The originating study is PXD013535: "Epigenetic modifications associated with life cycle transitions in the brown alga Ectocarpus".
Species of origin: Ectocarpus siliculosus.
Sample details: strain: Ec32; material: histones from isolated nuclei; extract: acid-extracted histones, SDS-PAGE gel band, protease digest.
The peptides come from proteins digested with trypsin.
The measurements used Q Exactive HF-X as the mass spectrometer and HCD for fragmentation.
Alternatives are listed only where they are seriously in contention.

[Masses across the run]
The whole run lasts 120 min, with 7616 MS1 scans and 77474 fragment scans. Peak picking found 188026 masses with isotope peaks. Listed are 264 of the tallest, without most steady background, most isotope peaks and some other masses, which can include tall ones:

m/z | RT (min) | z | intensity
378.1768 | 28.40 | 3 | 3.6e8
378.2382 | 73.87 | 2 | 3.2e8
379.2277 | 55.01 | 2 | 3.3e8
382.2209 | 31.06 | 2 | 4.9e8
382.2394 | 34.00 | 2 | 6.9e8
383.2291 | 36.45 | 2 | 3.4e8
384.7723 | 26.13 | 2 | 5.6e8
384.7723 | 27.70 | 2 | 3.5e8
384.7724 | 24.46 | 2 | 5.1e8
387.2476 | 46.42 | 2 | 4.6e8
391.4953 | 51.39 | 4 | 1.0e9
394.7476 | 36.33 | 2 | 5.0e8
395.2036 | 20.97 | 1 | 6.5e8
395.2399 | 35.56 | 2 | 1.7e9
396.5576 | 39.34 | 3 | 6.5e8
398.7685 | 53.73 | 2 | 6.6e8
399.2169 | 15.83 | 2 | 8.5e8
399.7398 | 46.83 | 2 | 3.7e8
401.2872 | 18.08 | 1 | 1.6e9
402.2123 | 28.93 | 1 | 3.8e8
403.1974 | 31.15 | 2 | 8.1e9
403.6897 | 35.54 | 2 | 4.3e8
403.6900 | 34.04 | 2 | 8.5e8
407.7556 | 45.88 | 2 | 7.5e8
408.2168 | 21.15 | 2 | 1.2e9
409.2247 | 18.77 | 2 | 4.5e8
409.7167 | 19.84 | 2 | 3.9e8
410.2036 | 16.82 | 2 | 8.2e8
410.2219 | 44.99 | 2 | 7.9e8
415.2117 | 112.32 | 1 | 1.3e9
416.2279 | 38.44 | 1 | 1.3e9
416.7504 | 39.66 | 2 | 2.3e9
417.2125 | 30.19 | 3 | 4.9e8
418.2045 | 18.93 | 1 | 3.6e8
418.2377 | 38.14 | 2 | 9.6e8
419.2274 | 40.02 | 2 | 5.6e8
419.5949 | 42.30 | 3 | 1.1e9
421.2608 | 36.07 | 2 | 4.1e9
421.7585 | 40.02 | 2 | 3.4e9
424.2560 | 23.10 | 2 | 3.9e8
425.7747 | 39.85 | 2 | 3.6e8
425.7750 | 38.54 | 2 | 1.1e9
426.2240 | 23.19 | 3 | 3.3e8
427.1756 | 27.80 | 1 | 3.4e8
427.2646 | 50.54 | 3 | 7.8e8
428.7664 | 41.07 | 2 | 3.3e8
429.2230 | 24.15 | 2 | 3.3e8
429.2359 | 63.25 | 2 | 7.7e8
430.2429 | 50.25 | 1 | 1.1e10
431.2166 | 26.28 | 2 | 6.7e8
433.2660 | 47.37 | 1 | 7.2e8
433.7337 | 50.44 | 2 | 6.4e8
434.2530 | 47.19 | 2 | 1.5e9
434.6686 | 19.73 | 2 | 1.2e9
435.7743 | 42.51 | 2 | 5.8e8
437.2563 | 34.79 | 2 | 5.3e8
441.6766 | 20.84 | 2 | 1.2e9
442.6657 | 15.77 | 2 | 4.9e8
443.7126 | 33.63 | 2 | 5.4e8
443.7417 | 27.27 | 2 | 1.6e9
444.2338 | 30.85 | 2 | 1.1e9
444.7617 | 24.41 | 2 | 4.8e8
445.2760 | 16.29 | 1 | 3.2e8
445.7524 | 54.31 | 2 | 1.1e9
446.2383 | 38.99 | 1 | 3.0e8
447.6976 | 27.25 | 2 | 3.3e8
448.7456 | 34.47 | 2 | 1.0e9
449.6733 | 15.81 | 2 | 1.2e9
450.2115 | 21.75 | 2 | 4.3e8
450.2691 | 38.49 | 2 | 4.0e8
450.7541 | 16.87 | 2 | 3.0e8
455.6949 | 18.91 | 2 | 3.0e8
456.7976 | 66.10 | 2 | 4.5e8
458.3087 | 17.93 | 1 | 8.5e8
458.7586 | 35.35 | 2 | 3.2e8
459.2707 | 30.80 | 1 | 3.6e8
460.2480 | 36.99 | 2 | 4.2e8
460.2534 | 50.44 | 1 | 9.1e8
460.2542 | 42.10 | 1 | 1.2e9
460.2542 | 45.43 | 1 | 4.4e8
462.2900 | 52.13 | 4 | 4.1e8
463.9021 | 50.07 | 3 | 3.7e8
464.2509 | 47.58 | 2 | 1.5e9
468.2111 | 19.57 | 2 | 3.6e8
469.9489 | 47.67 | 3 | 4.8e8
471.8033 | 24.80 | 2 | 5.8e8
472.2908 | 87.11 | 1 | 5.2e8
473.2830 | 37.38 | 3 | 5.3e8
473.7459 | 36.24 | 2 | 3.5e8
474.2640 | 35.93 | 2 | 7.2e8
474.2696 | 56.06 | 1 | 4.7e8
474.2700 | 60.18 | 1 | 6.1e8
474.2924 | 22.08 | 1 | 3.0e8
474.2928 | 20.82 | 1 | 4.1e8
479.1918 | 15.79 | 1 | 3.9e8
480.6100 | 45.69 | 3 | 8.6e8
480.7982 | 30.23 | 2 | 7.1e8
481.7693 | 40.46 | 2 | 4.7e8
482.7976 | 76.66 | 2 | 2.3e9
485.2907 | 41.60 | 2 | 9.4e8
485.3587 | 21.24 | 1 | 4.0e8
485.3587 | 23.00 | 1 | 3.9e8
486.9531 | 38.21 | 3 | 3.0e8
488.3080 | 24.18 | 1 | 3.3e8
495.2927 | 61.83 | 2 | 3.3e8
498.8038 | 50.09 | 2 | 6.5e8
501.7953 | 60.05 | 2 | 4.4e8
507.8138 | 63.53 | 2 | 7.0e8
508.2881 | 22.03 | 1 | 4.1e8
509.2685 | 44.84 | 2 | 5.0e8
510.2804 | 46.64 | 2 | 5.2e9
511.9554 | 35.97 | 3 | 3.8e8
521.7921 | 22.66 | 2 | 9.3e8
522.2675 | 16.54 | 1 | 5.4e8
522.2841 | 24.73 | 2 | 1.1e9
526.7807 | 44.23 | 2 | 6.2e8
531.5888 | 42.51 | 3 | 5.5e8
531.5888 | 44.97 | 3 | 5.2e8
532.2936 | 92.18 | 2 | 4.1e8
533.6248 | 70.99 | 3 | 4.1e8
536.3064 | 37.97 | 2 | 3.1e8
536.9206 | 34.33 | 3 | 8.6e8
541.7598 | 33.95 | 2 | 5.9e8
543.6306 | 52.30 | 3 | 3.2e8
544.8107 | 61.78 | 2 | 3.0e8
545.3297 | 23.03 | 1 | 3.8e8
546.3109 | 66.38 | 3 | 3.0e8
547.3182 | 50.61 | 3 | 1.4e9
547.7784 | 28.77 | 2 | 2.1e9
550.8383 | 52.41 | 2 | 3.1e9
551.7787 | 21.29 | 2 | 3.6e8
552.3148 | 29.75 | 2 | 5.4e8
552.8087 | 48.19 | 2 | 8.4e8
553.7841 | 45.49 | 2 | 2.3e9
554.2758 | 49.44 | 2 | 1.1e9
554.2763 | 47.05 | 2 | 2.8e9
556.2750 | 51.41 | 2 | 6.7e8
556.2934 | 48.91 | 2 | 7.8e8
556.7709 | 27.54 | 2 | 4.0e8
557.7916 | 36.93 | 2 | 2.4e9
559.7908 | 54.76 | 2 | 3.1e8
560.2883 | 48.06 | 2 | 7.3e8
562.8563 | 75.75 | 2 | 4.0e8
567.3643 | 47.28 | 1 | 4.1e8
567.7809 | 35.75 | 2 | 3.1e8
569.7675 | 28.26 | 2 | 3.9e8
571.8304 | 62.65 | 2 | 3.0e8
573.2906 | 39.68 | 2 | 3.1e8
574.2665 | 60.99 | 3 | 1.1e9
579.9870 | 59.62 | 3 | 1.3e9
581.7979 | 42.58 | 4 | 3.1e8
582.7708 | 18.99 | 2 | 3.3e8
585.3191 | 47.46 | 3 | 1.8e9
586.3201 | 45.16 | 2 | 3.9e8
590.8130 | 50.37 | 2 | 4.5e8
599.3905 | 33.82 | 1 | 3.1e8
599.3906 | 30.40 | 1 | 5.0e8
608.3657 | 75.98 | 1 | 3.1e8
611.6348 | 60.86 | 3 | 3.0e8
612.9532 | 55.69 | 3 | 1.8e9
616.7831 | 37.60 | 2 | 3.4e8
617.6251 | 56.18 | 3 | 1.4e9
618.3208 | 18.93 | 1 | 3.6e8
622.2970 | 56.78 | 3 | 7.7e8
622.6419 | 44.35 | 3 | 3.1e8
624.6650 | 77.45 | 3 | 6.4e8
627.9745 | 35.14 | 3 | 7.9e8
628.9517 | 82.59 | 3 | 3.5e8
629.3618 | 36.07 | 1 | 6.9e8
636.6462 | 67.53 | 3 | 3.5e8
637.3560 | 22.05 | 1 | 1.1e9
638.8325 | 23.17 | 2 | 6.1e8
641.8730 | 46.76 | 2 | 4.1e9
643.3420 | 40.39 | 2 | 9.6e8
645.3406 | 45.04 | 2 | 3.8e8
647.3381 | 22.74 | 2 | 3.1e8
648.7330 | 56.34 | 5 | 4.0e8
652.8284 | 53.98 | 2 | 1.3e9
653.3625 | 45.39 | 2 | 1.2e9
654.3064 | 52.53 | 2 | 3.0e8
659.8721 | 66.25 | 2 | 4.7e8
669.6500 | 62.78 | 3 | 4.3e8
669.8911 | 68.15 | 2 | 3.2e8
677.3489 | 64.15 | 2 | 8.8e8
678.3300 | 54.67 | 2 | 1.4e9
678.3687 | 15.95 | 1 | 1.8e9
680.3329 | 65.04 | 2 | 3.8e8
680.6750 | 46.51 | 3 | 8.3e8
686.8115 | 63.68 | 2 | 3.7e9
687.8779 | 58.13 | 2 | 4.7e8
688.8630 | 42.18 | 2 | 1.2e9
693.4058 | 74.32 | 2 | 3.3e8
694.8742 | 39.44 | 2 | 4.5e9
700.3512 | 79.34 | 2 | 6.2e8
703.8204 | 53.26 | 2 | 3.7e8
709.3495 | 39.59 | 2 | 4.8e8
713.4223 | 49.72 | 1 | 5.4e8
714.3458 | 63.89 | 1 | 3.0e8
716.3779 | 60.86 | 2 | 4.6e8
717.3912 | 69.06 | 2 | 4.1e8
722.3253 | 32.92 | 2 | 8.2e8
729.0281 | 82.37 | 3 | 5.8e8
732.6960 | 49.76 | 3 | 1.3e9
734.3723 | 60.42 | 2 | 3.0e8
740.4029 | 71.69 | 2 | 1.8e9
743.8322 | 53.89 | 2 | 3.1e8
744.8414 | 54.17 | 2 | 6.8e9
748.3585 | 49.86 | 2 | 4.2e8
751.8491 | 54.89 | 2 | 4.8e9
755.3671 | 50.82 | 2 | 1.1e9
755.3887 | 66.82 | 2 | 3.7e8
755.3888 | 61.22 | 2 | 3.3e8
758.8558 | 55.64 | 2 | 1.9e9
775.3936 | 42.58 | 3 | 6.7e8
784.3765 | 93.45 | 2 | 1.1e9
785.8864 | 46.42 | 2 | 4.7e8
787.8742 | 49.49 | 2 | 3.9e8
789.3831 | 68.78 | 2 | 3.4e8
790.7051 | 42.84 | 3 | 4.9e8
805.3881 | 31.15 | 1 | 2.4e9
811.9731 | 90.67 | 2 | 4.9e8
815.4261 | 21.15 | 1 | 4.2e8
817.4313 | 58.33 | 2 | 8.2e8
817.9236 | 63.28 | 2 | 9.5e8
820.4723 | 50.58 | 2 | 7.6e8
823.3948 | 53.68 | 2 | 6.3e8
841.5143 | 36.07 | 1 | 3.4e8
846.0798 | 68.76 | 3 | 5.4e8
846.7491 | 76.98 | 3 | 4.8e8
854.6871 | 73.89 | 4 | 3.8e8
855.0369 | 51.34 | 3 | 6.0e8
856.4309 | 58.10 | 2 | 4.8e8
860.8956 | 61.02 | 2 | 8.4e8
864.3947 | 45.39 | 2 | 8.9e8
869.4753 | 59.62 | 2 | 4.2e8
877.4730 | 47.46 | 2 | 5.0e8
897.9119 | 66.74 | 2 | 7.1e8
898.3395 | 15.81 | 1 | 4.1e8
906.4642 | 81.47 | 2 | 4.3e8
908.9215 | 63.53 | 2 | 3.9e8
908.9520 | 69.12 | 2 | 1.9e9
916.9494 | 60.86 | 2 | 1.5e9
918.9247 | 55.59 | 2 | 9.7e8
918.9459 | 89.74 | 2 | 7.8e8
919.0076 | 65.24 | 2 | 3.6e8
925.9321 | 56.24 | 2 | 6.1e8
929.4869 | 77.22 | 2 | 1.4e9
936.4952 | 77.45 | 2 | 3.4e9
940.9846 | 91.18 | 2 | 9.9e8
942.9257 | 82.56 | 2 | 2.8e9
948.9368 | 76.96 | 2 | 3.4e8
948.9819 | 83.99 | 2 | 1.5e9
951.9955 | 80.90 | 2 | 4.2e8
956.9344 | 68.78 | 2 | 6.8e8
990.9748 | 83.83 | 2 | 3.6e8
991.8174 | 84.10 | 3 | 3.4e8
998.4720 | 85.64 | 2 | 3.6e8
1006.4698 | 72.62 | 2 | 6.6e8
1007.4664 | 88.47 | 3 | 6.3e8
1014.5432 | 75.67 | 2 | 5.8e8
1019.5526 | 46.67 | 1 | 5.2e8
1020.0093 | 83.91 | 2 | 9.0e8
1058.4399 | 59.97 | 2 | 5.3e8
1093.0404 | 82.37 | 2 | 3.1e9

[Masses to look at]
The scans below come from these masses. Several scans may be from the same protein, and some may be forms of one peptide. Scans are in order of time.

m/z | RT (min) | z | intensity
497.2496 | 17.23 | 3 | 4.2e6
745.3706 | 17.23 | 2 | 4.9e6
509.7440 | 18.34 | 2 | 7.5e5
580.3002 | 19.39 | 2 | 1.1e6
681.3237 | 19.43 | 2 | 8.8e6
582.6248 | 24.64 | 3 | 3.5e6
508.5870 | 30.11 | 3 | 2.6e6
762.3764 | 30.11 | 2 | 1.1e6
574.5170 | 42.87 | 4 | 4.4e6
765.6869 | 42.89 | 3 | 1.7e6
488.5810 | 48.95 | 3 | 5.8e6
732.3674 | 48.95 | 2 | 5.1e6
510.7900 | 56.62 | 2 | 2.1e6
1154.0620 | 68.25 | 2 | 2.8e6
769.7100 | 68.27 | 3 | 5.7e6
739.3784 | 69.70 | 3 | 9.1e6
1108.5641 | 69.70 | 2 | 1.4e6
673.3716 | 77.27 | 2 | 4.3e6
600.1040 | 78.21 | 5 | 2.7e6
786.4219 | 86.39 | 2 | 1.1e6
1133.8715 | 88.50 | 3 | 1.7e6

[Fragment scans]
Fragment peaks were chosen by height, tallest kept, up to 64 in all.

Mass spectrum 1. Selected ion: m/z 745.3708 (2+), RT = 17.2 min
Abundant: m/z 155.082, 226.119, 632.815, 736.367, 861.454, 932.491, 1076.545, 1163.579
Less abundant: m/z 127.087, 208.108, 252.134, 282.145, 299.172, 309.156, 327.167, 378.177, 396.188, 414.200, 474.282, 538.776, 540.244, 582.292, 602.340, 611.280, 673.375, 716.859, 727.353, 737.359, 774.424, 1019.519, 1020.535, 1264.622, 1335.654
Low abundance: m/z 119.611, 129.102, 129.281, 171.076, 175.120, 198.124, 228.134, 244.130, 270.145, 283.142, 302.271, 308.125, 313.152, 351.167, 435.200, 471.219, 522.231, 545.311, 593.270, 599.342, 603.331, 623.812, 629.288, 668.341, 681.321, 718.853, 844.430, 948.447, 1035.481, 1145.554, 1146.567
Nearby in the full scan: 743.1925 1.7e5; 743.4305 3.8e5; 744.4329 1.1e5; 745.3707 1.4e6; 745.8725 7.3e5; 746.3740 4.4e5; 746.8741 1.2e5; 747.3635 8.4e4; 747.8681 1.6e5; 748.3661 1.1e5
Peptide: GPATSGSASTAGAGNRK
Match probability: 0.99
Interpreted peaks: y4 at 474.28; y5 at 545.31; y6 at 602.34; y7 at 673.38; y8 at 774.42; y9 at 861.45; y10 at 932.49; y11 at 1019.52; y12 at 1076.55; y12++ at 538.78; y13 at 1163.58; y13++ at 582.29; y14 at 1264.62; y14++ at 632.82; y15 at 1335.65; y15++ at 668.34; y16++ at 716.86; b2 at 155.08; b3 at 226.12; b4 at 327.17; b5 at 414.20; b6 at 471.22; b8 at 629.29; y1-H2O at 129.10; y9-NH3 at 844.43; y13-H2O at 1145.55; y14-H2O++ at 623.81; b3-H2O at 208.11; b4-H2O at 309.16; b5-H2O at 396.19; b7-H2O at 540.24; b8-H2O at 611.28; a2 at 127.09; a3 at 198.12; a4 at 299.17; precursor-H2O++ at 736.37; int PAT-H2O at 252.13; int PAT at 270.15; y13-H2O isotope at 1146.57

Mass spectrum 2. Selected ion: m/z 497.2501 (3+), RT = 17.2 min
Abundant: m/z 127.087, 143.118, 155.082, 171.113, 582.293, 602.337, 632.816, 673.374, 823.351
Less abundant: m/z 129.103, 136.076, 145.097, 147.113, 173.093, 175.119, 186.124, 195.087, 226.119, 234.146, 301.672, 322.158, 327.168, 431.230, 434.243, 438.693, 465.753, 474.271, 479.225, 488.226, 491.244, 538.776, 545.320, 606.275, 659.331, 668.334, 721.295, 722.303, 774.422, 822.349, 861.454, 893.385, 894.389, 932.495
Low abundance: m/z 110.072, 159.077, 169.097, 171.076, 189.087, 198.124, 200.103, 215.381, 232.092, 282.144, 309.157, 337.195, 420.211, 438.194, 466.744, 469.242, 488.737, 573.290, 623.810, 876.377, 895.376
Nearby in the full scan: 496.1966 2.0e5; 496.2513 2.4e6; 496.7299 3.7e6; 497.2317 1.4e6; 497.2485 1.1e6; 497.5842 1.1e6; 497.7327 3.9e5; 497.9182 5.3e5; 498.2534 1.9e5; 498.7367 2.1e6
Same neutral mass as scan 1, at another charge and at about the same time. The peaks in common include scan 1's y7, y8, y9, y10, y12++, y13++, y14++ and y15++.
Peptide: GPATSGSASTAGAGNRK
Match probability: 0.99
Interpreted peaks: y1 at 147.11; y5 at 545.32; y6 at 602.34; y6++ at 301.67; y7 at 673.37; y7++ at 337.20; y8 at 774.42; y9 at 861.45; y9++ at 431.23; y10 at 932.50; y10++ at 466.74; y12++ at 538.78; y13++ at 582.29; y14++ at 632.82; y15++ at 668.33; b2 at 155.08; b3 at 226.12; b4 at 327.17; y1-H2O at 129.10; y13-H2O++ at 573.29; y14-H2O++ at 623.81; y15-H2O++ at 659.33; b4-H2O at 309.16; a2 at 127.09; a3 at 198.12; precursor-H2O+++ at 491.24; int AT-CO at 145.10; int SA at 159.08; int PA at 169.10; int TS-H2O at 171.08; int AT at 173.09; int TS at 189.09; int AGA at 200.10; int SGS at 232.09

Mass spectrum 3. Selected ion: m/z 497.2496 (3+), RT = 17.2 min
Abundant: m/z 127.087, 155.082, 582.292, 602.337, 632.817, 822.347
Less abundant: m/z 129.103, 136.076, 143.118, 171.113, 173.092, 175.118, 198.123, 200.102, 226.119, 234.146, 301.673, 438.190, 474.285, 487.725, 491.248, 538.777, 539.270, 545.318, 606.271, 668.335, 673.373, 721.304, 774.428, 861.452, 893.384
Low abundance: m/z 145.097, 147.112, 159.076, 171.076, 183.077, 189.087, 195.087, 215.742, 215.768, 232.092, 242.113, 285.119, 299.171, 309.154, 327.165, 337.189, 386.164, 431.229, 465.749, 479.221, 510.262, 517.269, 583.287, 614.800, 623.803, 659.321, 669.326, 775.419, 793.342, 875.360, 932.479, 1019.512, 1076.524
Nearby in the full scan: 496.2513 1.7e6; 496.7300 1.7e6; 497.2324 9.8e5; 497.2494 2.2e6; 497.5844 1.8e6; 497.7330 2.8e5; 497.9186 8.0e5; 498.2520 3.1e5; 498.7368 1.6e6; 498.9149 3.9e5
Same neutral mass as scan 1, at another charge and at about the same time. Shared peaks include that scan's y9, y10, y11, y12, y12++, y13++, y14++ and y15++.
Peptide: GPATSGSASTAGAGNRK
Match probability: 0.99
Interpreted peaks: y1 at 147.11; y4 at 474.29; y5 at 545.32; y6 at 602.34; y6++ at 301.67; y7 at 673.37; y7++ at 337.19; y8 at 774.43; y9 at 861.45; y9++ at 431.23; y10 at 932.48; y11 at 1019.51; y11++ at 510.26; y12 at 1076.52; y12++ at 538.78; y13++ at 582.29; y14++ at 632.82; y15++ at 668.34; b2 at 155.08; b3 at 226.12; b4 at 327.17; y1-H2O at 129.10; y14-H2O++ at 623.80; y15-H2O++ at 659.32; b4-H2O at 309.15; a2 at 127.09; a3 at 198.12; a4 at 299.17; precursor-H2O+++ at 491.25; int AT-CO at 145.10; int SA at 159.08; int TS-H2O at 171.08; int AT at 173.09; int TS at 189.09; int AGA at 200.10; int SGS at 232.09

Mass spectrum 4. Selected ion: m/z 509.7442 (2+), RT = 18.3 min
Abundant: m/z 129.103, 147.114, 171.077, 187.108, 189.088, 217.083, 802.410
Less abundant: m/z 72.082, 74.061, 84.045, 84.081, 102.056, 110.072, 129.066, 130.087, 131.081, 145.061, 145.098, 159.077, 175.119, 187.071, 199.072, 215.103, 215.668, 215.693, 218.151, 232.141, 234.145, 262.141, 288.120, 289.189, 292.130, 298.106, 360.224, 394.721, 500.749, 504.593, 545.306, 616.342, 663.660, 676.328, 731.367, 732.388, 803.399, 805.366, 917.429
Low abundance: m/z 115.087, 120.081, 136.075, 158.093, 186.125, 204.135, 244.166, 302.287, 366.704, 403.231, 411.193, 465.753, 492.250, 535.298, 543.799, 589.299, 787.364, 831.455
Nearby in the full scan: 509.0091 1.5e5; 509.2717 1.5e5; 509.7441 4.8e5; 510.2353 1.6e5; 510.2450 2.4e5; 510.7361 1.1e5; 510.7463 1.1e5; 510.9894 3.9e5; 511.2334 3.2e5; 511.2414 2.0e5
Peptide: TDADANAAAAK
Match probability: 0.99
Interpreted peaks: y1 at 147.11; y2 at 218.15; y3 at 289.19; y4 at 360.22; y6 at 545.31; y7 at 616.34; y8 at 731.37; y9 at 802.41; y10 at 917.43; b2 at 217.08; b3 at 288.12; y1-H2O at 129.10; y1-NH3 at 130.09; b2-H2O at 199.07; a1 at 74.06; a2 at 189.09; imm K-NH3 at 84.08

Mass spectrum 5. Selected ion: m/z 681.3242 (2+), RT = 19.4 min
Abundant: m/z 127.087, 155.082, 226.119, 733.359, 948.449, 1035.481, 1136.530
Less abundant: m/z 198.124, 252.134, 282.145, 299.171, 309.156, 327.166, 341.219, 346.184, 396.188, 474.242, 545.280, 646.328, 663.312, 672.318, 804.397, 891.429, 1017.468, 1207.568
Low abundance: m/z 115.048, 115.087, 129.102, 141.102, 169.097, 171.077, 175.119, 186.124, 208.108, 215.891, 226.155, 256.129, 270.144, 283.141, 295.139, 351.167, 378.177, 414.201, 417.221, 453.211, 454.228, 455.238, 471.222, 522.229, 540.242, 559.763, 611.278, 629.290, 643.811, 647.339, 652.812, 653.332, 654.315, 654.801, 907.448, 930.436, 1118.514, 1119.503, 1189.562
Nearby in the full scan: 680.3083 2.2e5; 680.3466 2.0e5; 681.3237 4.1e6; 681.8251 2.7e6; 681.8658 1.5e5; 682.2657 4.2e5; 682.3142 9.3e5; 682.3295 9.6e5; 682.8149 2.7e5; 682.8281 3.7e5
Compared with scan 3, this peptide measures about 128.09 Da lighter. The peaks in common include scan 3's b2, b3 and b4. Shifted by that mass: scan 3's y4 to 346.18 (y3 here), y5 to 417.22 (y4 here), y6 to 474.24 (y5 here), y7 to 545.28 (y6 here), y8 to 646.33 (y7 here).
Peptide: GPATSGSASTAGAGNR
Match probability: 0.99
Interpreted peaks: y1 at 175.12; y3 at 346.18; y4 at 417.22; y5 at 474.24; y6 at 545.28; y7 at 646.33; y8 at 733.36; y9 at 804.40; y10 at 891.43; y11 at 948.45; y12 at 1035.48; y13 at 1136.53; y14 at 1207.57; y15++ at 652.81; b2 at 155.08; b3 at 226.12; b4 at 327.17; b5 at 414.20; b6 at 471.22; b8 at 629.29; y11-H2O at 930.44; y12-H2O at 1017.47; y13-H2O at 1118.51; y13-NH3 at 1119.50; y13-H2O++ at 559.76; y14-H2O at 1189.56; y15-H2O++ at 643.81; b3-H2O at 208.11; b4-H2O at 309.16; b5-H2O at 396.19; b6-H2O at 453.21; b7-H2O at 540.24; b8-H2O at 611.28; a2 at 127.09; a3 at 198.12; a4 at 299.17; precursor-H2O++ at 672.32; int PA-CO at 141.10; int PA at 169.10; int PAT-H2O at 252.13; int PAT at 270.14

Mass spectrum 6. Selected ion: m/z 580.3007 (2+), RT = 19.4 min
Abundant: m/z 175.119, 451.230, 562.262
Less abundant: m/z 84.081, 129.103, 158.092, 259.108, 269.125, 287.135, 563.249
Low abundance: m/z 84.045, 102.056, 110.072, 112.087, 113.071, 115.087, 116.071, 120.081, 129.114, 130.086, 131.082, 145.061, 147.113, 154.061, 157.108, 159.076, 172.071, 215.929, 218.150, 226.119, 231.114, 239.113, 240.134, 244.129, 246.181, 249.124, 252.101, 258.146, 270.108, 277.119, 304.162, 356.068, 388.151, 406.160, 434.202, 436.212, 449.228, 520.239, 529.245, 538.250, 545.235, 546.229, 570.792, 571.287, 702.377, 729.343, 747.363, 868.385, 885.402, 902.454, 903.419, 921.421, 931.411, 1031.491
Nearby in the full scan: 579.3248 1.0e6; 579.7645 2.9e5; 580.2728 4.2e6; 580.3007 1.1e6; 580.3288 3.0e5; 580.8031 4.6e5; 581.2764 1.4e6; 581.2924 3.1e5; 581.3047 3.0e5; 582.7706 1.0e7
Peptide: KEAEEAAAAAAK
Match probability: 0.90
Interpreted peaks: y1 at 147.11; y2 at 218.15; y8 at 702.38; y10 at 902.45; y11 at 1031.49; b2 at 258.15; b7 at 729.34; b9++ at 436.21; y1-H2O at 129.10; y1-NH3 at 130.09; b2-H2O at 240.13; imm E-H2O at 84.05; imm K-NH3 at 84.08; imm E at 102.06

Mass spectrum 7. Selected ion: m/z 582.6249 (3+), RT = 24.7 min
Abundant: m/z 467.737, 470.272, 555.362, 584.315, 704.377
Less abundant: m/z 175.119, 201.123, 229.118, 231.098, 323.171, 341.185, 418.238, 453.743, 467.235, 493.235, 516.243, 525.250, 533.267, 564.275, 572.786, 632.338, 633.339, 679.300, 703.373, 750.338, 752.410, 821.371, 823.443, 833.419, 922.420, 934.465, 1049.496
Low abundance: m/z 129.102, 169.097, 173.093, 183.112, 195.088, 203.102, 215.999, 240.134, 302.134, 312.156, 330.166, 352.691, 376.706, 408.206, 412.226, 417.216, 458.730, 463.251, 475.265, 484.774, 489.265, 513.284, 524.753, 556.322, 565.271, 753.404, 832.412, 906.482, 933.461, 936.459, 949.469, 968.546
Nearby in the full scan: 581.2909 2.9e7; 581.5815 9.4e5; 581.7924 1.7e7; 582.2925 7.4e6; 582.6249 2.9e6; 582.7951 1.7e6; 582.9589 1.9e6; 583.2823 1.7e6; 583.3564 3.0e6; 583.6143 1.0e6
Peptide: RSPATAPAATAADAGSSSR selected as M+1
Match probability: 0.99
Interpreted peaks: y1 at 175.12; y5 at 493.24; y6 at 564.28; y7 at 679.30; y8 at 750.34; y9 at 821.37; y10 at 922.42; b4 at 412.23; b5 at 513.28; b6 at 584.32; b7++ at 341.19; b8 at 752.41; b8++ at 376.71; b9 at 823.44; b10-H2O at 906.48; b10-H2O++ at 453.74; b11-H2O++ at 489.27; a6 at 556.32; int APA at 240.13

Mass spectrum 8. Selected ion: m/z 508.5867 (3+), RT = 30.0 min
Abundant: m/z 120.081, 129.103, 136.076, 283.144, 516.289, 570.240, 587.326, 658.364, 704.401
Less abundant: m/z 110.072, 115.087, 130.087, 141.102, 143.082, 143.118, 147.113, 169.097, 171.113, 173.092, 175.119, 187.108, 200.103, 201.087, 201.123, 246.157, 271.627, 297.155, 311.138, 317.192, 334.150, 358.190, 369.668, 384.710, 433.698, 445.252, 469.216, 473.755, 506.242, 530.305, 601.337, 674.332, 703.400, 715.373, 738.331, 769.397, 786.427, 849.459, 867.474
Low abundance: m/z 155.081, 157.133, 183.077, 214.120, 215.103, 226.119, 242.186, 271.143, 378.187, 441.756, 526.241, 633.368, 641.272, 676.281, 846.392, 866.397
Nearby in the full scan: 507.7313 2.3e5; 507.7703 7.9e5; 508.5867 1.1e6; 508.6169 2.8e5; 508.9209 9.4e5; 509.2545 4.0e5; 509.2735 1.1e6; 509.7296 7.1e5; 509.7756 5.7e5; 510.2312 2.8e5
Peptide: KM[Oxidation]M[Oxidation]FPAQAAAQAAR
Match probability: 0.99
Interpreted peaks: y1 at 175.12; y2 at 246.16; y3 at 317.19; y4 at 445.25; y5 at 516.29; y6 at 587.33; y7 at 658.36; y8 at 786.43; b4 at 570.24; b5++ at 334.15; b6 at 738.33; b6++ at 369.67; b7 at 866.40; b7++ at 433.70; b8++ at 469.22; y8-NH3 at 769.40; b4-CH4SO at 506.24; b6-CH4SO at 674.33; int AA-CO at 115.09; int PA-CO at 141.10; int AA at 143.08; int PA at 169.10; int AQ at 200.10; int AAA at 214.12; int PAQ at 297.16; imm F at 120.08

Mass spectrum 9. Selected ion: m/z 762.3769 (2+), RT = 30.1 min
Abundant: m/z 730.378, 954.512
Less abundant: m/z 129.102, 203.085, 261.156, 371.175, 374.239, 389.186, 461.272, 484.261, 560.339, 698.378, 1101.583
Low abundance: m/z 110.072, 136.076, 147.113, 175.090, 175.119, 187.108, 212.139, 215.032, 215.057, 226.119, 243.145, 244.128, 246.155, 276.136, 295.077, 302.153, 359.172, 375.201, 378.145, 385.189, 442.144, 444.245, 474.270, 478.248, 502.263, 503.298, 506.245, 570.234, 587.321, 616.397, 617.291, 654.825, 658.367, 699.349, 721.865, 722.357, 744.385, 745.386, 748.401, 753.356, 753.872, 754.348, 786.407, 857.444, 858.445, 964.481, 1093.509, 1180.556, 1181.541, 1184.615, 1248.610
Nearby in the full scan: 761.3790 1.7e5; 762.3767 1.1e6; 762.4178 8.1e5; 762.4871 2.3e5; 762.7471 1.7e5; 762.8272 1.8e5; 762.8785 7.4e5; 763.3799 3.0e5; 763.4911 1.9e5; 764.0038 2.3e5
The same neutral mass as scan 8, in a different charge state and at about the same time. Recurring here: that scan's b4, y1, y2, y6 and y7.
Peptide: KM[Oxidation]M[Oxidation]FPAQAAAQAAR
Match probability: 0.99
Interpreted peaks: y1 at 175.12; y2 at 246.16; y6 at 587.32; y7 at 658.37; y8 at 786.41; y9 at 857.44; y10 at 954.51; y11 at 1101.58; y12 at 1248.61; b2 at 276.14; b4 at 570.23; y12-CH4SO at 1184.62; b2-CH4SO at 212.14; b3-CH4SO at 359.17; precursor-CH4SO++ at 730.38; precursor-NH3++ at 753.87

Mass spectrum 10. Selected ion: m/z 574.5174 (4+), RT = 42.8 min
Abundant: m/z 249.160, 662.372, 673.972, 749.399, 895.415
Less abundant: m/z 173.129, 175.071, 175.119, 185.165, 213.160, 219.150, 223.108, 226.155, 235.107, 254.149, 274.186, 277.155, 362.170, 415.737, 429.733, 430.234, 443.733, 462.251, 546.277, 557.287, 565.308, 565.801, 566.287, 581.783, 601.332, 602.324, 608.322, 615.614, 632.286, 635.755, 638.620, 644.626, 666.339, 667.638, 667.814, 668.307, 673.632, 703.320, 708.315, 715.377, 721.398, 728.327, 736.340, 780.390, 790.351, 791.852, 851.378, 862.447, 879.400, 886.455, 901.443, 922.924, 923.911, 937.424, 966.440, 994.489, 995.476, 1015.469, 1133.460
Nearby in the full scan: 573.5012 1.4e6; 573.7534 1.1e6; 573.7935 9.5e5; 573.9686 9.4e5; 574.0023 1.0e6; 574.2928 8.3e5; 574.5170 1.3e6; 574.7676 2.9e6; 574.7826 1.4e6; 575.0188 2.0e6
Peptide: LYSSSGTQHGDFEHSSLLC[Propionamide]R
Match probability: 0.75
Interpreted peaks: y1 at 175.12; y3 at 462.25; y5 at 662.37; y6 at 749.40; y7 at 886.46; y7++ at 443.73; y9++ at 581.78; y11++ at 667.81; y12++ at 736.34; y15++ at 879.40; y16++ at 922.92; y16+++ at 615.61; y17++ at 966.44; y17+++ at 644.63; y18+++ at 673.63; b2 at 277.16; y13-NH3++ at 791.85; a2 at 249.16; y18+++ isotope at 673.97

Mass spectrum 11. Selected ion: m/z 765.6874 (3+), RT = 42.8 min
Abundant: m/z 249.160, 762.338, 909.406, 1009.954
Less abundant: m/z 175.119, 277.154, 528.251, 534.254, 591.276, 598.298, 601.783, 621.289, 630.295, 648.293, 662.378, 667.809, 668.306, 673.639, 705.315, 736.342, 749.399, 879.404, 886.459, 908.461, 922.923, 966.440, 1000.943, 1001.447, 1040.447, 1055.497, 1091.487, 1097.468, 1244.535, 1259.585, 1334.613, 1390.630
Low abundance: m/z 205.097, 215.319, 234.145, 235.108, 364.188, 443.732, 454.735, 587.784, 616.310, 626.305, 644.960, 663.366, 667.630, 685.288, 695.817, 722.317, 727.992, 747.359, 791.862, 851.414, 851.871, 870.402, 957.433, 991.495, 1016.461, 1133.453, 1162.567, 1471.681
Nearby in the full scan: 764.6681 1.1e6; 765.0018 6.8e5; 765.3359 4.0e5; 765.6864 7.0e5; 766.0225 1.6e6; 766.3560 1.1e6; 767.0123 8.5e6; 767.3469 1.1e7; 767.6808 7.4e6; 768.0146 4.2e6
Peptide: LYSSSGTQHGDFEHSSLLC[Propionamide]R
Match probability: 0.70
Interpreted peaks: y1 at 175.12; y6 at 749.40; y7 at 886.46; y7++ at 443.73; y9 at 1162.57; y11 at 1334.61; y11++ at 667.81; y12 at 1471.68; y12++ at 736.34; y15++ at 879.40; y16++ at 922.92; y17++ at 966.44; y18++ at 1009.95; y18+++ at 673.64; y19++ at 1091.49; y19+++ at 727.99; b2 at 277.15; b3 at 364.19; y10-H2O at 1259.59; y10-H2O++ at 630.30; y13-NH3++ at 791.86; y15-H2O++ at 870.40; y17-H2O++ at 957.43; y18-H2O++ at 1000.94; a2 at 249.16; y11++ isotope at 668.31; y18-H2O++ isotope at 1001.45

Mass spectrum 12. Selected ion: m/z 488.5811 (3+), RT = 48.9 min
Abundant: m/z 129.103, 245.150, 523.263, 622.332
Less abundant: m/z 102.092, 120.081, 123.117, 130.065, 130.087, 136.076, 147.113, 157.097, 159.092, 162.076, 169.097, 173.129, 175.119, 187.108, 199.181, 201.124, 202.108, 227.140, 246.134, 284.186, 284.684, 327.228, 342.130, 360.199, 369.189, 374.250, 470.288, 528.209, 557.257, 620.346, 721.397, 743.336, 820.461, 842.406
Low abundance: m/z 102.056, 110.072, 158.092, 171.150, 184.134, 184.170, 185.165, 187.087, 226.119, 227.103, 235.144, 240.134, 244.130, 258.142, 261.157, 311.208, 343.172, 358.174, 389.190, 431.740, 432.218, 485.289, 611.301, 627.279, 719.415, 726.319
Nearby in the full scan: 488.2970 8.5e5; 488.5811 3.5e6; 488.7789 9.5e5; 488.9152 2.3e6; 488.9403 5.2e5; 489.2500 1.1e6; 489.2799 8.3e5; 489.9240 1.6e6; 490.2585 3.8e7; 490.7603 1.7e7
Peptide: KSPEDWVVYNAR
Match probability: 0.99
Interpreted peaks: y1 at 175.12; y3 at 360.20; y4 at 523.26; y5 at 622.33; y6 at 721.40; b3++ at 157.10; b5 at 557.26; b6 at 743.34; b7 at 842.41; y1-NH3 at 158.09; y3-NH3 at 343.17; int PED at 342.13; int PEDW at 528.21; int PEDWV at 627.28; imm E at 102.06; imm Y at 136.08; imm W at 159.09

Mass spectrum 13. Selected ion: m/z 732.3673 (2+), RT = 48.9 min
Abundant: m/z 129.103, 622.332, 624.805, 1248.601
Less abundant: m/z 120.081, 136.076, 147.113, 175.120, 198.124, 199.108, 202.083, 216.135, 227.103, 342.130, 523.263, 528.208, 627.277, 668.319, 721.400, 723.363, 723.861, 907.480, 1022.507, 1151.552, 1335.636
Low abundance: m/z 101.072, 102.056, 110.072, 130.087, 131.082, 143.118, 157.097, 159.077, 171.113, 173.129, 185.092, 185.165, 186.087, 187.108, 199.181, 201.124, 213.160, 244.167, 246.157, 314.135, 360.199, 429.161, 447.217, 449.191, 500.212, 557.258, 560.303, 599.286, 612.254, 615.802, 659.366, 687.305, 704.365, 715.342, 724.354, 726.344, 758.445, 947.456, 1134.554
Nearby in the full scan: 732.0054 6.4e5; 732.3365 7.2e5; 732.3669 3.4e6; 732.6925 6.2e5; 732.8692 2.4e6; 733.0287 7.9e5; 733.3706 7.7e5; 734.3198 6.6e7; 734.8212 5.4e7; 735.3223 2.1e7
The same neutral mass as scan 12, at another charge and at about the same time. Recurring here: that scan's b5, y1, y3, y4, y5 and y6.
Peptide: KSPEDWVVYNAR
Match probability: 0.99
Interpreted peaks: y1 at 175.12; y2 at 246.16; y3 at 360.20; y4 at 523.26; y5 at 622.33; y6 at 721.40; y7 at 907.48; y8 at 1022.51; y9 at 1151.55; y10 at 1248.60; y10++ at 624.81; y11 at 1335.64; y11++ at 668.32; b2 at 216.14; b5 at 557.26; y10-H2O++ at 615.80; b2-H2O at 198.12; b2-NH3 at 199.11; precursor-H2O++ at 723.36; precursor-NH3++ at 723.86; int SP-CO at 157.10; int SP at 185.09; int NA at 186.09; int PE at 227.10; int SPE at 314.14; int PED at 342.13; int SPED at 429.16; int PEDW at 528.21; int PEDWV at 627.28; int PEDWVV at 726.34; imm E at 102.06; imm Y at 136.08

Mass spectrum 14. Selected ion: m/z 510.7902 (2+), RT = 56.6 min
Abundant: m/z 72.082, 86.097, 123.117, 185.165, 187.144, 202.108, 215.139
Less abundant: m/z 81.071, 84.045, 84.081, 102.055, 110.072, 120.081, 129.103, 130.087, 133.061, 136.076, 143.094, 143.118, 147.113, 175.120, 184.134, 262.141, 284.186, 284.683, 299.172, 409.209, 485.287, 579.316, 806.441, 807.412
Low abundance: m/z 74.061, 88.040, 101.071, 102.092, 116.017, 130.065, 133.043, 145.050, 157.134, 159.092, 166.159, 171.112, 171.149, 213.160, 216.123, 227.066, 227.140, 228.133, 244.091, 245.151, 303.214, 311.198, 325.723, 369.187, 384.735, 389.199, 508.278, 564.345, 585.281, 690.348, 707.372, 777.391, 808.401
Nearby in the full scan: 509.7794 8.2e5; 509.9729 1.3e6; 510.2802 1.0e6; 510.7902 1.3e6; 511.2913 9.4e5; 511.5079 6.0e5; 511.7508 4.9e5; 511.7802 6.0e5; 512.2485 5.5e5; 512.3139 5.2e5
Peptide: TLVQAVFDK
Match probability: 0.99
Interpreted peaks: y1 at 147.11; y2 at 262.14; y3 at 409.21; y4 at 508.28; y5 at 579.32; y6 at 707.37; y7 at 806.44; b2 at 215.14; y1-H2O at 129.10; y1-NH3 at 130.09; y6-NH3 at 690.35; a1 at 74.06; a2 at 187.14; int AV-CO at 143.12; int AV at 171.11; int LV-CO at 185.17; int LV at 213.16; int VQ at 228.13; int VQA at 299.17; imm V at 72.08; imm Q-NH3 at 84.05; imm K-NH3 at 84.08; imm L/I at 86.10; imm D at 88.04; imm Q at 101.07; imm F at 120.08

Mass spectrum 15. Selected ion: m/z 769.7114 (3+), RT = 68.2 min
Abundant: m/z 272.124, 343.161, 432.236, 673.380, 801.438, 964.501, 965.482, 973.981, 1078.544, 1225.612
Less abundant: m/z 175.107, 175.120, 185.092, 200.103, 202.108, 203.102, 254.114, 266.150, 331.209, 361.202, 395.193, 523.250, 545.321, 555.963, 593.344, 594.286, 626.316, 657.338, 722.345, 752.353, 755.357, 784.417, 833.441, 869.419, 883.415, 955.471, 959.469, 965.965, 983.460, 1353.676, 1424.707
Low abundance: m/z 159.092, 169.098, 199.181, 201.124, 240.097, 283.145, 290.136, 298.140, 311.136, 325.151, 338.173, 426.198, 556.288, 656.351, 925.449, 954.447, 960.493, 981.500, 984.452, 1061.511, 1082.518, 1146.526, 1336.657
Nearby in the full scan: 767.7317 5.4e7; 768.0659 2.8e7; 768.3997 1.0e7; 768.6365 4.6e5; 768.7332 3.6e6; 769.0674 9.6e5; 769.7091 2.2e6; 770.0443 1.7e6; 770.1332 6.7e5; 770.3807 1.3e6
Peptide: TTSAPPAEQAQFNYQQIAWR
Match probability: 0.99
Interpreted peaks: y1 at 175.12; y2 at 361.20; y3 at 432.24; y4 at 545.32; y5 at 673.38; y6 at 801.44; y7 at 964.50; y8 at 1078.54; y9 at 1225.61; y10 at 1353.68; y11 at 1424.71; y15++ at 925.45; y16++ at 973.98; b2 at 203.10; b3 at 290.14; b7 at 626.32; b8 at 755.36; b9 at 883.42; b10 at 954.45; b11 at 1082.52; y5-NH3 at 656.35; y6-NH3 at 784.42; y8-NH3 at 1061.51; y10-NH3 at 1336.66; b2-H2O at 185.09; b3-H2O at 272.12; b4-H2O at 343.16; a2 at 175.11; int AP at 169.10; int QA at 200.10; int APP at 266.15; int PAE at 298.14; int PPAE at 395.19; int PAEQ at 426.20; int PPAEQ at 523.25; int PPAEQA at 594.29; imm W at 159.09

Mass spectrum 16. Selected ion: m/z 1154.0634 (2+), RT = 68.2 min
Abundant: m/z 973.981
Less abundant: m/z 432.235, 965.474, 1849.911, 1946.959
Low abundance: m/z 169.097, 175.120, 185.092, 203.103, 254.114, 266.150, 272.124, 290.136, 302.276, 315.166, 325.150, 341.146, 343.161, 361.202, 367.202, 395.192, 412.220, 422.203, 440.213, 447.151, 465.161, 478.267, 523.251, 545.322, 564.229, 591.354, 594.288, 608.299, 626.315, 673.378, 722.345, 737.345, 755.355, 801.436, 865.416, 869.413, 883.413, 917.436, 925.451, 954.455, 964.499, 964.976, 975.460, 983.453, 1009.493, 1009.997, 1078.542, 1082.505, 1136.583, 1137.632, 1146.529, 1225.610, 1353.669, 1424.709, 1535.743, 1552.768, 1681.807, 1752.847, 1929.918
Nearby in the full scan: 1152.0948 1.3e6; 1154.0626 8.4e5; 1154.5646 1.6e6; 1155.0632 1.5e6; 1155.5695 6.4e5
The same neutral mass as scan 15, at another charge and at about the same time. Recurring here: scan 15's y6, y7, y8, y9, y10, y11, y15++ and y16++.
Peptide: TTSAPPAEQAQFNYQQIAWR
Match probability: 0.99
Interpreted peaks: y1 at 175.12; y2 at 361.20; y3 at 432.24; y4 at 545.32; y5 at 673.38; y6 at 801.44; y7 at 964.50; y8 at 1078.54; y9 at 1225.61; y10 at 1353.67; y11 at 1424.71; y12 at 1552.77; y13 at 1681.81; y14 at 1752.85; y15 at 1849.91; y15++ at 925.45; y16++ at 973.98; y17++ at 1009.49; b2 at 203.10; b3 at 290.14; b7 at 626.32; b8 at 755.36; b9 at 883.41; b10 at 954.46; b11 at 1082.51; y12-NH3 at 1535.74; y16-H2O++ at 964.98; y16-NH3++ at 965.47; b2-H2O at 185.09; b3-H2O at 272.12; b4-H2O at 343.16; b5-H2O at 440.21; b7-H2O at 608.30; b8-H2O at 737.35; int AP at 169.10; int APP at 266.15; int PPAE at 395.19; int PPAEQ at 523.25; int PPAEQA at 594.29; y17++ isotope at 1010.00

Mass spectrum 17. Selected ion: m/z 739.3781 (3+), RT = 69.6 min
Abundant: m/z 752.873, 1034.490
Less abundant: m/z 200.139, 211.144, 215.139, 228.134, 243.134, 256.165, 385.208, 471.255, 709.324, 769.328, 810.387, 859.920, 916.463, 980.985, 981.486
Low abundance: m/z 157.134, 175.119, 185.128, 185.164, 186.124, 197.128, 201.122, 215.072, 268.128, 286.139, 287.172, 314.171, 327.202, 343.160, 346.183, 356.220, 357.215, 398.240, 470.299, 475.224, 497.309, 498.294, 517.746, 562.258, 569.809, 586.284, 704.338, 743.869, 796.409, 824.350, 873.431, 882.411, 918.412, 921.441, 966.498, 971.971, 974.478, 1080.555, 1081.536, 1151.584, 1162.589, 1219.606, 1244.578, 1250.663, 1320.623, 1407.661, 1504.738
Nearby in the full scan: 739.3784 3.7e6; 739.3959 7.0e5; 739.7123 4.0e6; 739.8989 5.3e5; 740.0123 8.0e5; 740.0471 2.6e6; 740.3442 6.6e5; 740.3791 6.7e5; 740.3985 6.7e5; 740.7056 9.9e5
Peptide: AALEIVDPSTGKPIDFSEGGGR
Match probability: 0.99
Interpreted peaks: y1 at 175.12; y4 at 346.18; y5 at 475.22; y6 at 562.26; y7 at 709.32; y8 at 824.35; y10 at 1034.49; y10++ at 517.75; y11 at 1162.59; y12 at 1219.61; y15 at 1504.74; y15++ at 752.87; y16++ at 810.39; y17++ at 859.92; y18++ at 916.46; y19++ at 980.99; b3 at 256.17; b4 at 385.21; b5 at 498.29; y15-H2O++ at 743.87; y19-H2O++ at 971.97; a4 at 357.22; a5 at 470.30; int AL-CO at 157.13; int AL at 185.13; int GK at 186.12; int PI at 211.14; int LE-CO at 215.14; int LE at 243.13; int PST-H2O at 268.13; int PST at 286.14; int TGK at 287.17; int ALE at 314.17; int PSTG at 343.16; int LEI at 356.22; int PSTGK at 471.26; y19++ isotope at 981.49

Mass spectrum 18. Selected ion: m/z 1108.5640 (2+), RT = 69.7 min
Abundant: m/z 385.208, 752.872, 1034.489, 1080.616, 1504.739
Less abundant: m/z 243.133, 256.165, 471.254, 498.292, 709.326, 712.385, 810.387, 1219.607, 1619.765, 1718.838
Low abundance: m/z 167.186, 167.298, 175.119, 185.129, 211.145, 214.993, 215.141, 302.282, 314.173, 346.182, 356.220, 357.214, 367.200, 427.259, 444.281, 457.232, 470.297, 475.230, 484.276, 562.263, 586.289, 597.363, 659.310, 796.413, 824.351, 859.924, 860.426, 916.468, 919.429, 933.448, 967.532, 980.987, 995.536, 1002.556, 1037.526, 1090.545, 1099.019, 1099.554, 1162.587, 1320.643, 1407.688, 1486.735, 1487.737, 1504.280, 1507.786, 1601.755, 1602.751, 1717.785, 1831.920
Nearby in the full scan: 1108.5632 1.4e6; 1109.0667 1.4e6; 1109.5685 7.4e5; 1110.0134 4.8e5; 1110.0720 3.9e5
The same neutral mass as scan 17, in a different charge state and at about the same time. Shared peaks include that scan's y11, y12, y15, y15++, y16++, y17++, y18++ and y19++.
Peptide: AALEIVDPSTGKPIDFSEGGGR
Match probability: 0.99
Interpreted peaks: y1 at 175.12; y4 at 346.18; y5 at 475.23; y6 at 562.26; y7 at 709.33; y8 at 824.35; y10 at 1034.49; y11 at 1162.59; y12 at 1219.61; y13 at 1320.64; y14 at 1407.69; y15 at 1504.74; y15++ at 752.87; y16 at 1619.77; y16++ at 810.39; y17 at 1718.84; y17++ at 859.92; y18 at 1831.92; y18++ at 916.47; y19++ at 980.99; y20++ at 1037.53; b3 at 256.17; b4 at 385.21; b5 at 498.29; b6 at 597.36; b7 at 712.39; b15 at 1507.79; y9-H2O at 919.43; y15-H2O at 1486.74; y16-H2O at 1601.76; y16-NH3 at 1602.75; b4-H2O at 367.20; a4 at 357.21; a5 at 470.30; precursor-H2O++ at 1099.55; int AL at 185.13; int PI at 211.15; int LE-CO at 215.14; int LE at 243.13; int ALE at 314.17; int LEI at 356.22; int EIVD at 457.23; int PSTGK at 471.25; y17++ isotope at 860.43; y15-H2O isotope at 1487.74

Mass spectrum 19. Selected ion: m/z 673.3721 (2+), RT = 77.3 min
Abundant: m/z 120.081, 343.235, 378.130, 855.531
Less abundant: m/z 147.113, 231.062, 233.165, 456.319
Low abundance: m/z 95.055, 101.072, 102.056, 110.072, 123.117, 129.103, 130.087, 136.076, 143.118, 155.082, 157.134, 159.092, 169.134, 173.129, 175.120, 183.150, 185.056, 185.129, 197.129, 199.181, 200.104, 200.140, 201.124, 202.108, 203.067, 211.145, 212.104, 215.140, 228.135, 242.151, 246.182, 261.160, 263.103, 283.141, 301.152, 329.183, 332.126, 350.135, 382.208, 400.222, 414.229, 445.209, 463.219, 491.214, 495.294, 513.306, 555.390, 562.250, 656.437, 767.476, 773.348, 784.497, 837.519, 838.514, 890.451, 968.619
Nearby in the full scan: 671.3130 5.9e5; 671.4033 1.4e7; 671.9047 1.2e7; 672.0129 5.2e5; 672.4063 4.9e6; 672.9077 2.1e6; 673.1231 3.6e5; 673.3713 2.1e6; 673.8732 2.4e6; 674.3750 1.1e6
Peptide: DDFIAQTVLPVK
Match probability: 0.99
Interpreted peaks: y1 at 147.11; y2 at 246.18; y3 at 343.24; y4 at 456.32; y5 at 555.39; y6 at 656.44; y7 at 784.50; y8 at 855.53; y9 at 968.62; b2 at 231.06; b3 at 378.13; b4 at 491.21; b5 at 562.25; y1-H2O at 129.10; y1-NH3 at 130.09; y8-H2O at 837.52; b7-H2O at 773.35; a2 at 203.07; a3 at 350.14; a4 at 463.22; int IA-CO at 157.13; int PV-CO at 169.13; int TV-CO at 173.13; int LP-CO at 183.15; int IA at 185.13; int PV at 197.13; int AQ at 200.10; int TV at 201.12; int LP at 211.15; int FI-CO at 233.17; int FI at 261.16; int DF at 263.10; int AQT-H2O at 283.14; int AQT at 301.15; int QTV at 329.18; int AQTV at 400.22; imm Q at 101.07; imm F at 120.08

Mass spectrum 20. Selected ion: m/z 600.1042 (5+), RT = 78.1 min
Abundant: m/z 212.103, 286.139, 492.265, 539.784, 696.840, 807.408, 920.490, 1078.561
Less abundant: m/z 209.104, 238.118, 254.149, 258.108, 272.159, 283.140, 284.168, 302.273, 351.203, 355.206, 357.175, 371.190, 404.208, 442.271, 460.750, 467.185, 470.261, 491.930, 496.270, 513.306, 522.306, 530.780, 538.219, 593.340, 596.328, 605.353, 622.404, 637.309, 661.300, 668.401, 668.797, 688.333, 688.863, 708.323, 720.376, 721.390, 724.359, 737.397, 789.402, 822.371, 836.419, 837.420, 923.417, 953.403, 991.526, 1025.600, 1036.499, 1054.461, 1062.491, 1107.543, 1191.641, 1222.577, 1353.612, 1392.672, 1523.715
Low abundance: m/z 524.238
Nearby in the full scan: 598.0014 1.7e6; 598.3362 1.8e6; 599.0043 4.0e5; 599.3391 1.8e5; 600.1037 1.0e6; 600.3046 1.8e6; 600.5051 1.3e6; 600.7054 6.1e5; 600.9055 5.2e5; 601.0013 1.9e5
Peptide: unidentified

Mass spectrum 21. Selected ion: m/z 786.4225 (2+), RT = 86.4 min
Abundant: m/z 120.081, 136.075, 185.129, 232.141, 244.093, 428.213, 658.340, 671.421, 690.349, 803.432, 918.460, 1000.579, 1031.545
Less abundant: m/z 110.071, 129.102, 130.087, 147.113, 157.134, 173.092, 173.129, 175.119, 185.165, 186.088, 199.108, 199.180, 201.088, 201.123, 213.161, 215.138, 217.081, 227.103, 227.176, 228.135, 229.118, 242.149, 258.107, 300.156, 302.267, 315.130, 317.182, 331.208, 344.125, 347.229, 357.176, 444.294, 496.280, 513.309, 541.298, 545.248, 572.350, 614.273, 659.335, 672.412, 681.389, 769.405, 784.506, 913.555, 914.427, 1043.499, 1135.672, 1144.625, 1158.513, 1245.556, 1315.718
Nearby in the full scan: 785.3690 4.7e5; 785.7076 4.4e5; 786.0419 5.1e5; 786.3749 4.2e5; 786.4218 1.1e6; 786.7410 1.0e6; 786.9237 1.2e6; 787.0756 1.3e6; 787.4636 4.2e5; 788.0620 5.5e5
Peptide: LADQLLDLPMDSLK
Match probability: 0.99
Interpreted peaks: y1 at 147.11; y3 at 347.23; y6 at 690.35; y7 at 803.43; y8 at 918.46; y9 at 1031.55; y10 at 1144.63; b2 at 185.13; b3 at 300.16; b4 at 428.21; b5 at 541.30; b7 at 769.41; y1-H2O at 129.10; y1-NH3 at 130.09; a2 at 157.13; int ADQ at 315.13; int PMD at 344.13; int DQL at 357.18
Likely also present: C[Carbamidomethyl]RDILQQEDSLSEIVQLVGR, 3+, precursor 786.74. Ions: y1 at 175.12; y2 at 232.14; y3 at 331.21; y4 at 444.29; b4 at 545.25; y5 at 572.35; y6 at 671.42; y7 at 784.51; y9 at 1000.58; b8 at 1043.50; b9 at 1158.51; b10 at 1245.56; y12 at 1315.72

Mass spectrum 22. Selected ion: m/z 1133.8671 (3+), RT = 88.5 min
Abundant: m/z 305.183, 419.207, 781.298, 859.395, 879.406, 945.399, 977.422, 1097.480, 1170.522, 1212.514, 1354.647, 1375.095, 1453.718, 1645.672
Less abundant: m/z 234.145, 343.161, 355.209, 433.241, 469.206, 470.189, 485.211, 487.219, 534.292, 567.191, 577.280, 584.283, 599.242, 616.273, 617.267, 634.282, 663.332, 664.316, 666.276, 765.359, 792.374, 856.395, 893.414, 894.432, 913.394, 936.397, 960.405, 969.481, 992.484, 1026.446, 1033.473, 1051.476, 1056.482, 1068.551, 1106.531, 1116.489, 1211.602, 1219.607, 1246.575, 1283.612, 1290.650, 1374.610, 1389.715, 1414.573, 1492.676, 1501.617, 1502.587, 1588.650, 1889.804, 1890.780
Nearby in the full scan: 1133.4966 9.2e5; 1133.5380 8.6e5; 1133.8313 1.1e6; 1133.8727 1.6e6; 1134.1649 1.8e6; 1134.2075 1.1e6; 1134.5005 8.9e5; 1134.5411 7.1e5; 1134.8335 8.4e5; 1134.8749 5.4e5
Peptide: VDSSNYDPVPSWNVGSQIVALNYQTSGTPM[Oxidation]R selected as M+1
Match probability: 0.45
Alternative assignments: VDSSNYDPVPSWN[Deamidated]VGSQIVALNYQTSGTPM[Oxidation]R (prob. 0.35); VDSSNYDPVPSWNVGSQ[Deamidated]IVALNYQTSGTPM[Oxidation]R (prob. 0.05)
Interpreted peaks (first sequence): y3 at 419.21; y5 at 577.28; y6 at 664.32; y7 at 765.36; y8 at 893.41; y9 at 1056.48; y10 at 1170.52; y11 at 1283.61; y12 at 1354.65; y13 at 1453.72; y22++ at 1211.60; b6 at 666.28; b7 at 781.30; b9 at 977.42; y3-CH4SO at 355.21; y9-CH4SO at 992.48; y10-CH4SO at 1106.53; y11-CH4SO at 1219.61; y12-CH4SO at 1290.65; y13-CH4SO at 1389.72; b9-NH3 at 960.41; int SGTP at 343.16; int PSWNV at 584.28

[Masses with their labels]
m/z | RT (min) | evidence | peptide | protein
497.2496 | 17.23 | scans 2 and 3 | GPATSGSASTAGAGNRK | MIF4G domain-containing protein (D7FZS3)
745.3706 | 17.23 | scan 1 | GPATSGSASTAGAGNRK | MIF4G domain-containing protein (D7FZS3)
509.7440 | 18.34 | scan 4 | TDADANAAAAK | MIF4G domain-containing protein (D7FZS3)
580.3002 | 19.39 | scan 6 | KEAEEAAAAAAK | MIF4G domain-containing protein (D7FZS3)
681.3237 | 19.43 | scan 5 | GPATSGSASTAGAGNR | MIF4G domain-containing protein (D7FZS3)
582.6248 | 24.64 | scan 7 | RSPATAPAATAADAGSSSR selected as M+1 | MIF4G domain-containing protein (D7FZS3)
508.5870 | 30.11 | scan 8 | KM[Oxidation]M[Oxidation]FPAQAAAQAAR | MIF4G domain-containing protein (D7FZS3)
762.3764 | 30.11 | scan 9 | KM[Oxidation]M[Oxidation]FPAQAAAQAAR | MIF4G domain-containing protein (D7FZS3)
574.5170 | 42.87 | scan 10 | LYSSSGTQHGDFEHSSLLC[Propionamide]R (uncertain) | Phosphoinositide phospholipase C (D8LB04), if the peptide is right
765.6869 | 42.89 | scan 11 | LYSSSGTQHGDFEHSSLLC[Propionamide]R (uncertain) | Phosphoinositide phospholipase C (D8LB04), if the peptide is right
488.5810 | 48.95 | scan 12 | KSPEDWVVYNAR | Phosphoinositide phospholipase C (D8LB04)
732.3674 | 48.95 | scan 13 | KSPEDWVVYNAR | Phosphoinositide phospholipase C (D8LB04)
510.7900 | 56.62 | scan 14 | TLVQAVFDK | MIF4G domain-containing protein (D7FZS3)
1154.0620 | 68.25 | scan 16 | TTSAPPAEQAQFNYQQIAWR | MIF4G domain-containing protein (D7FZS3)
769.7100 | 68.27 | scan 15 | TTSAPPAEQAQFNYQQIAWR | MIF4G domain-containing protein (D7FZS3)
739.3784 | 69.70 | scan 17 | AALEIVDPSTGKPIDFSEGGGR | MIF4G domain-containing protein (D7FZS3)
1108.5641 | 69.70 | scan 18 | AALEIVDPSTGKPIDFSEGGGR | MIF4G domain-containing protein (D7FZS3)
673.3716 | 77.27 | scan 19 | DDFIAQTVLPVK | Phosphoinositide phospholipase C (D8LB04)
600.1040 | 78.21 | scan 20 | unknown | -
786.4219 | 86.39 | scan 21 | LADQLLDLPMDSLK | MIF4G domain-containing protein (D7FZS3)
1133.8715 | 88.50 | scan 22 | VDSSNYDPVPSWNVGSQIVALNYQTSGTPM[Oxidation]R selected as M+1 (uncertain) | Phosphoinositide phospholipase C (D8LB04)

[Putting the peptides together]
- Scans 1, 2, 3, 4, 5, 6, 7, 8, 9, 14, 15, 16, 17, 18 and 21: 10 peptides of MIF4G domain-containing protein (Esi_0383_0024, D7FZS3). These scans cover residues 46-62, 131-150, 410-431, 472-482, 515-526, 637-655, 673-686, 809-822 and 826-834 of its 944 residues.
- Scans 12, 13, 19 and 22: 3 peptides of Phosphoinositide phospholipase C (Esi_0000_0133, D8LB04). These scans cover residues 15-26, 38-68 and 192-203 of its 239 residues. Scans 10 and 11 may belong here too.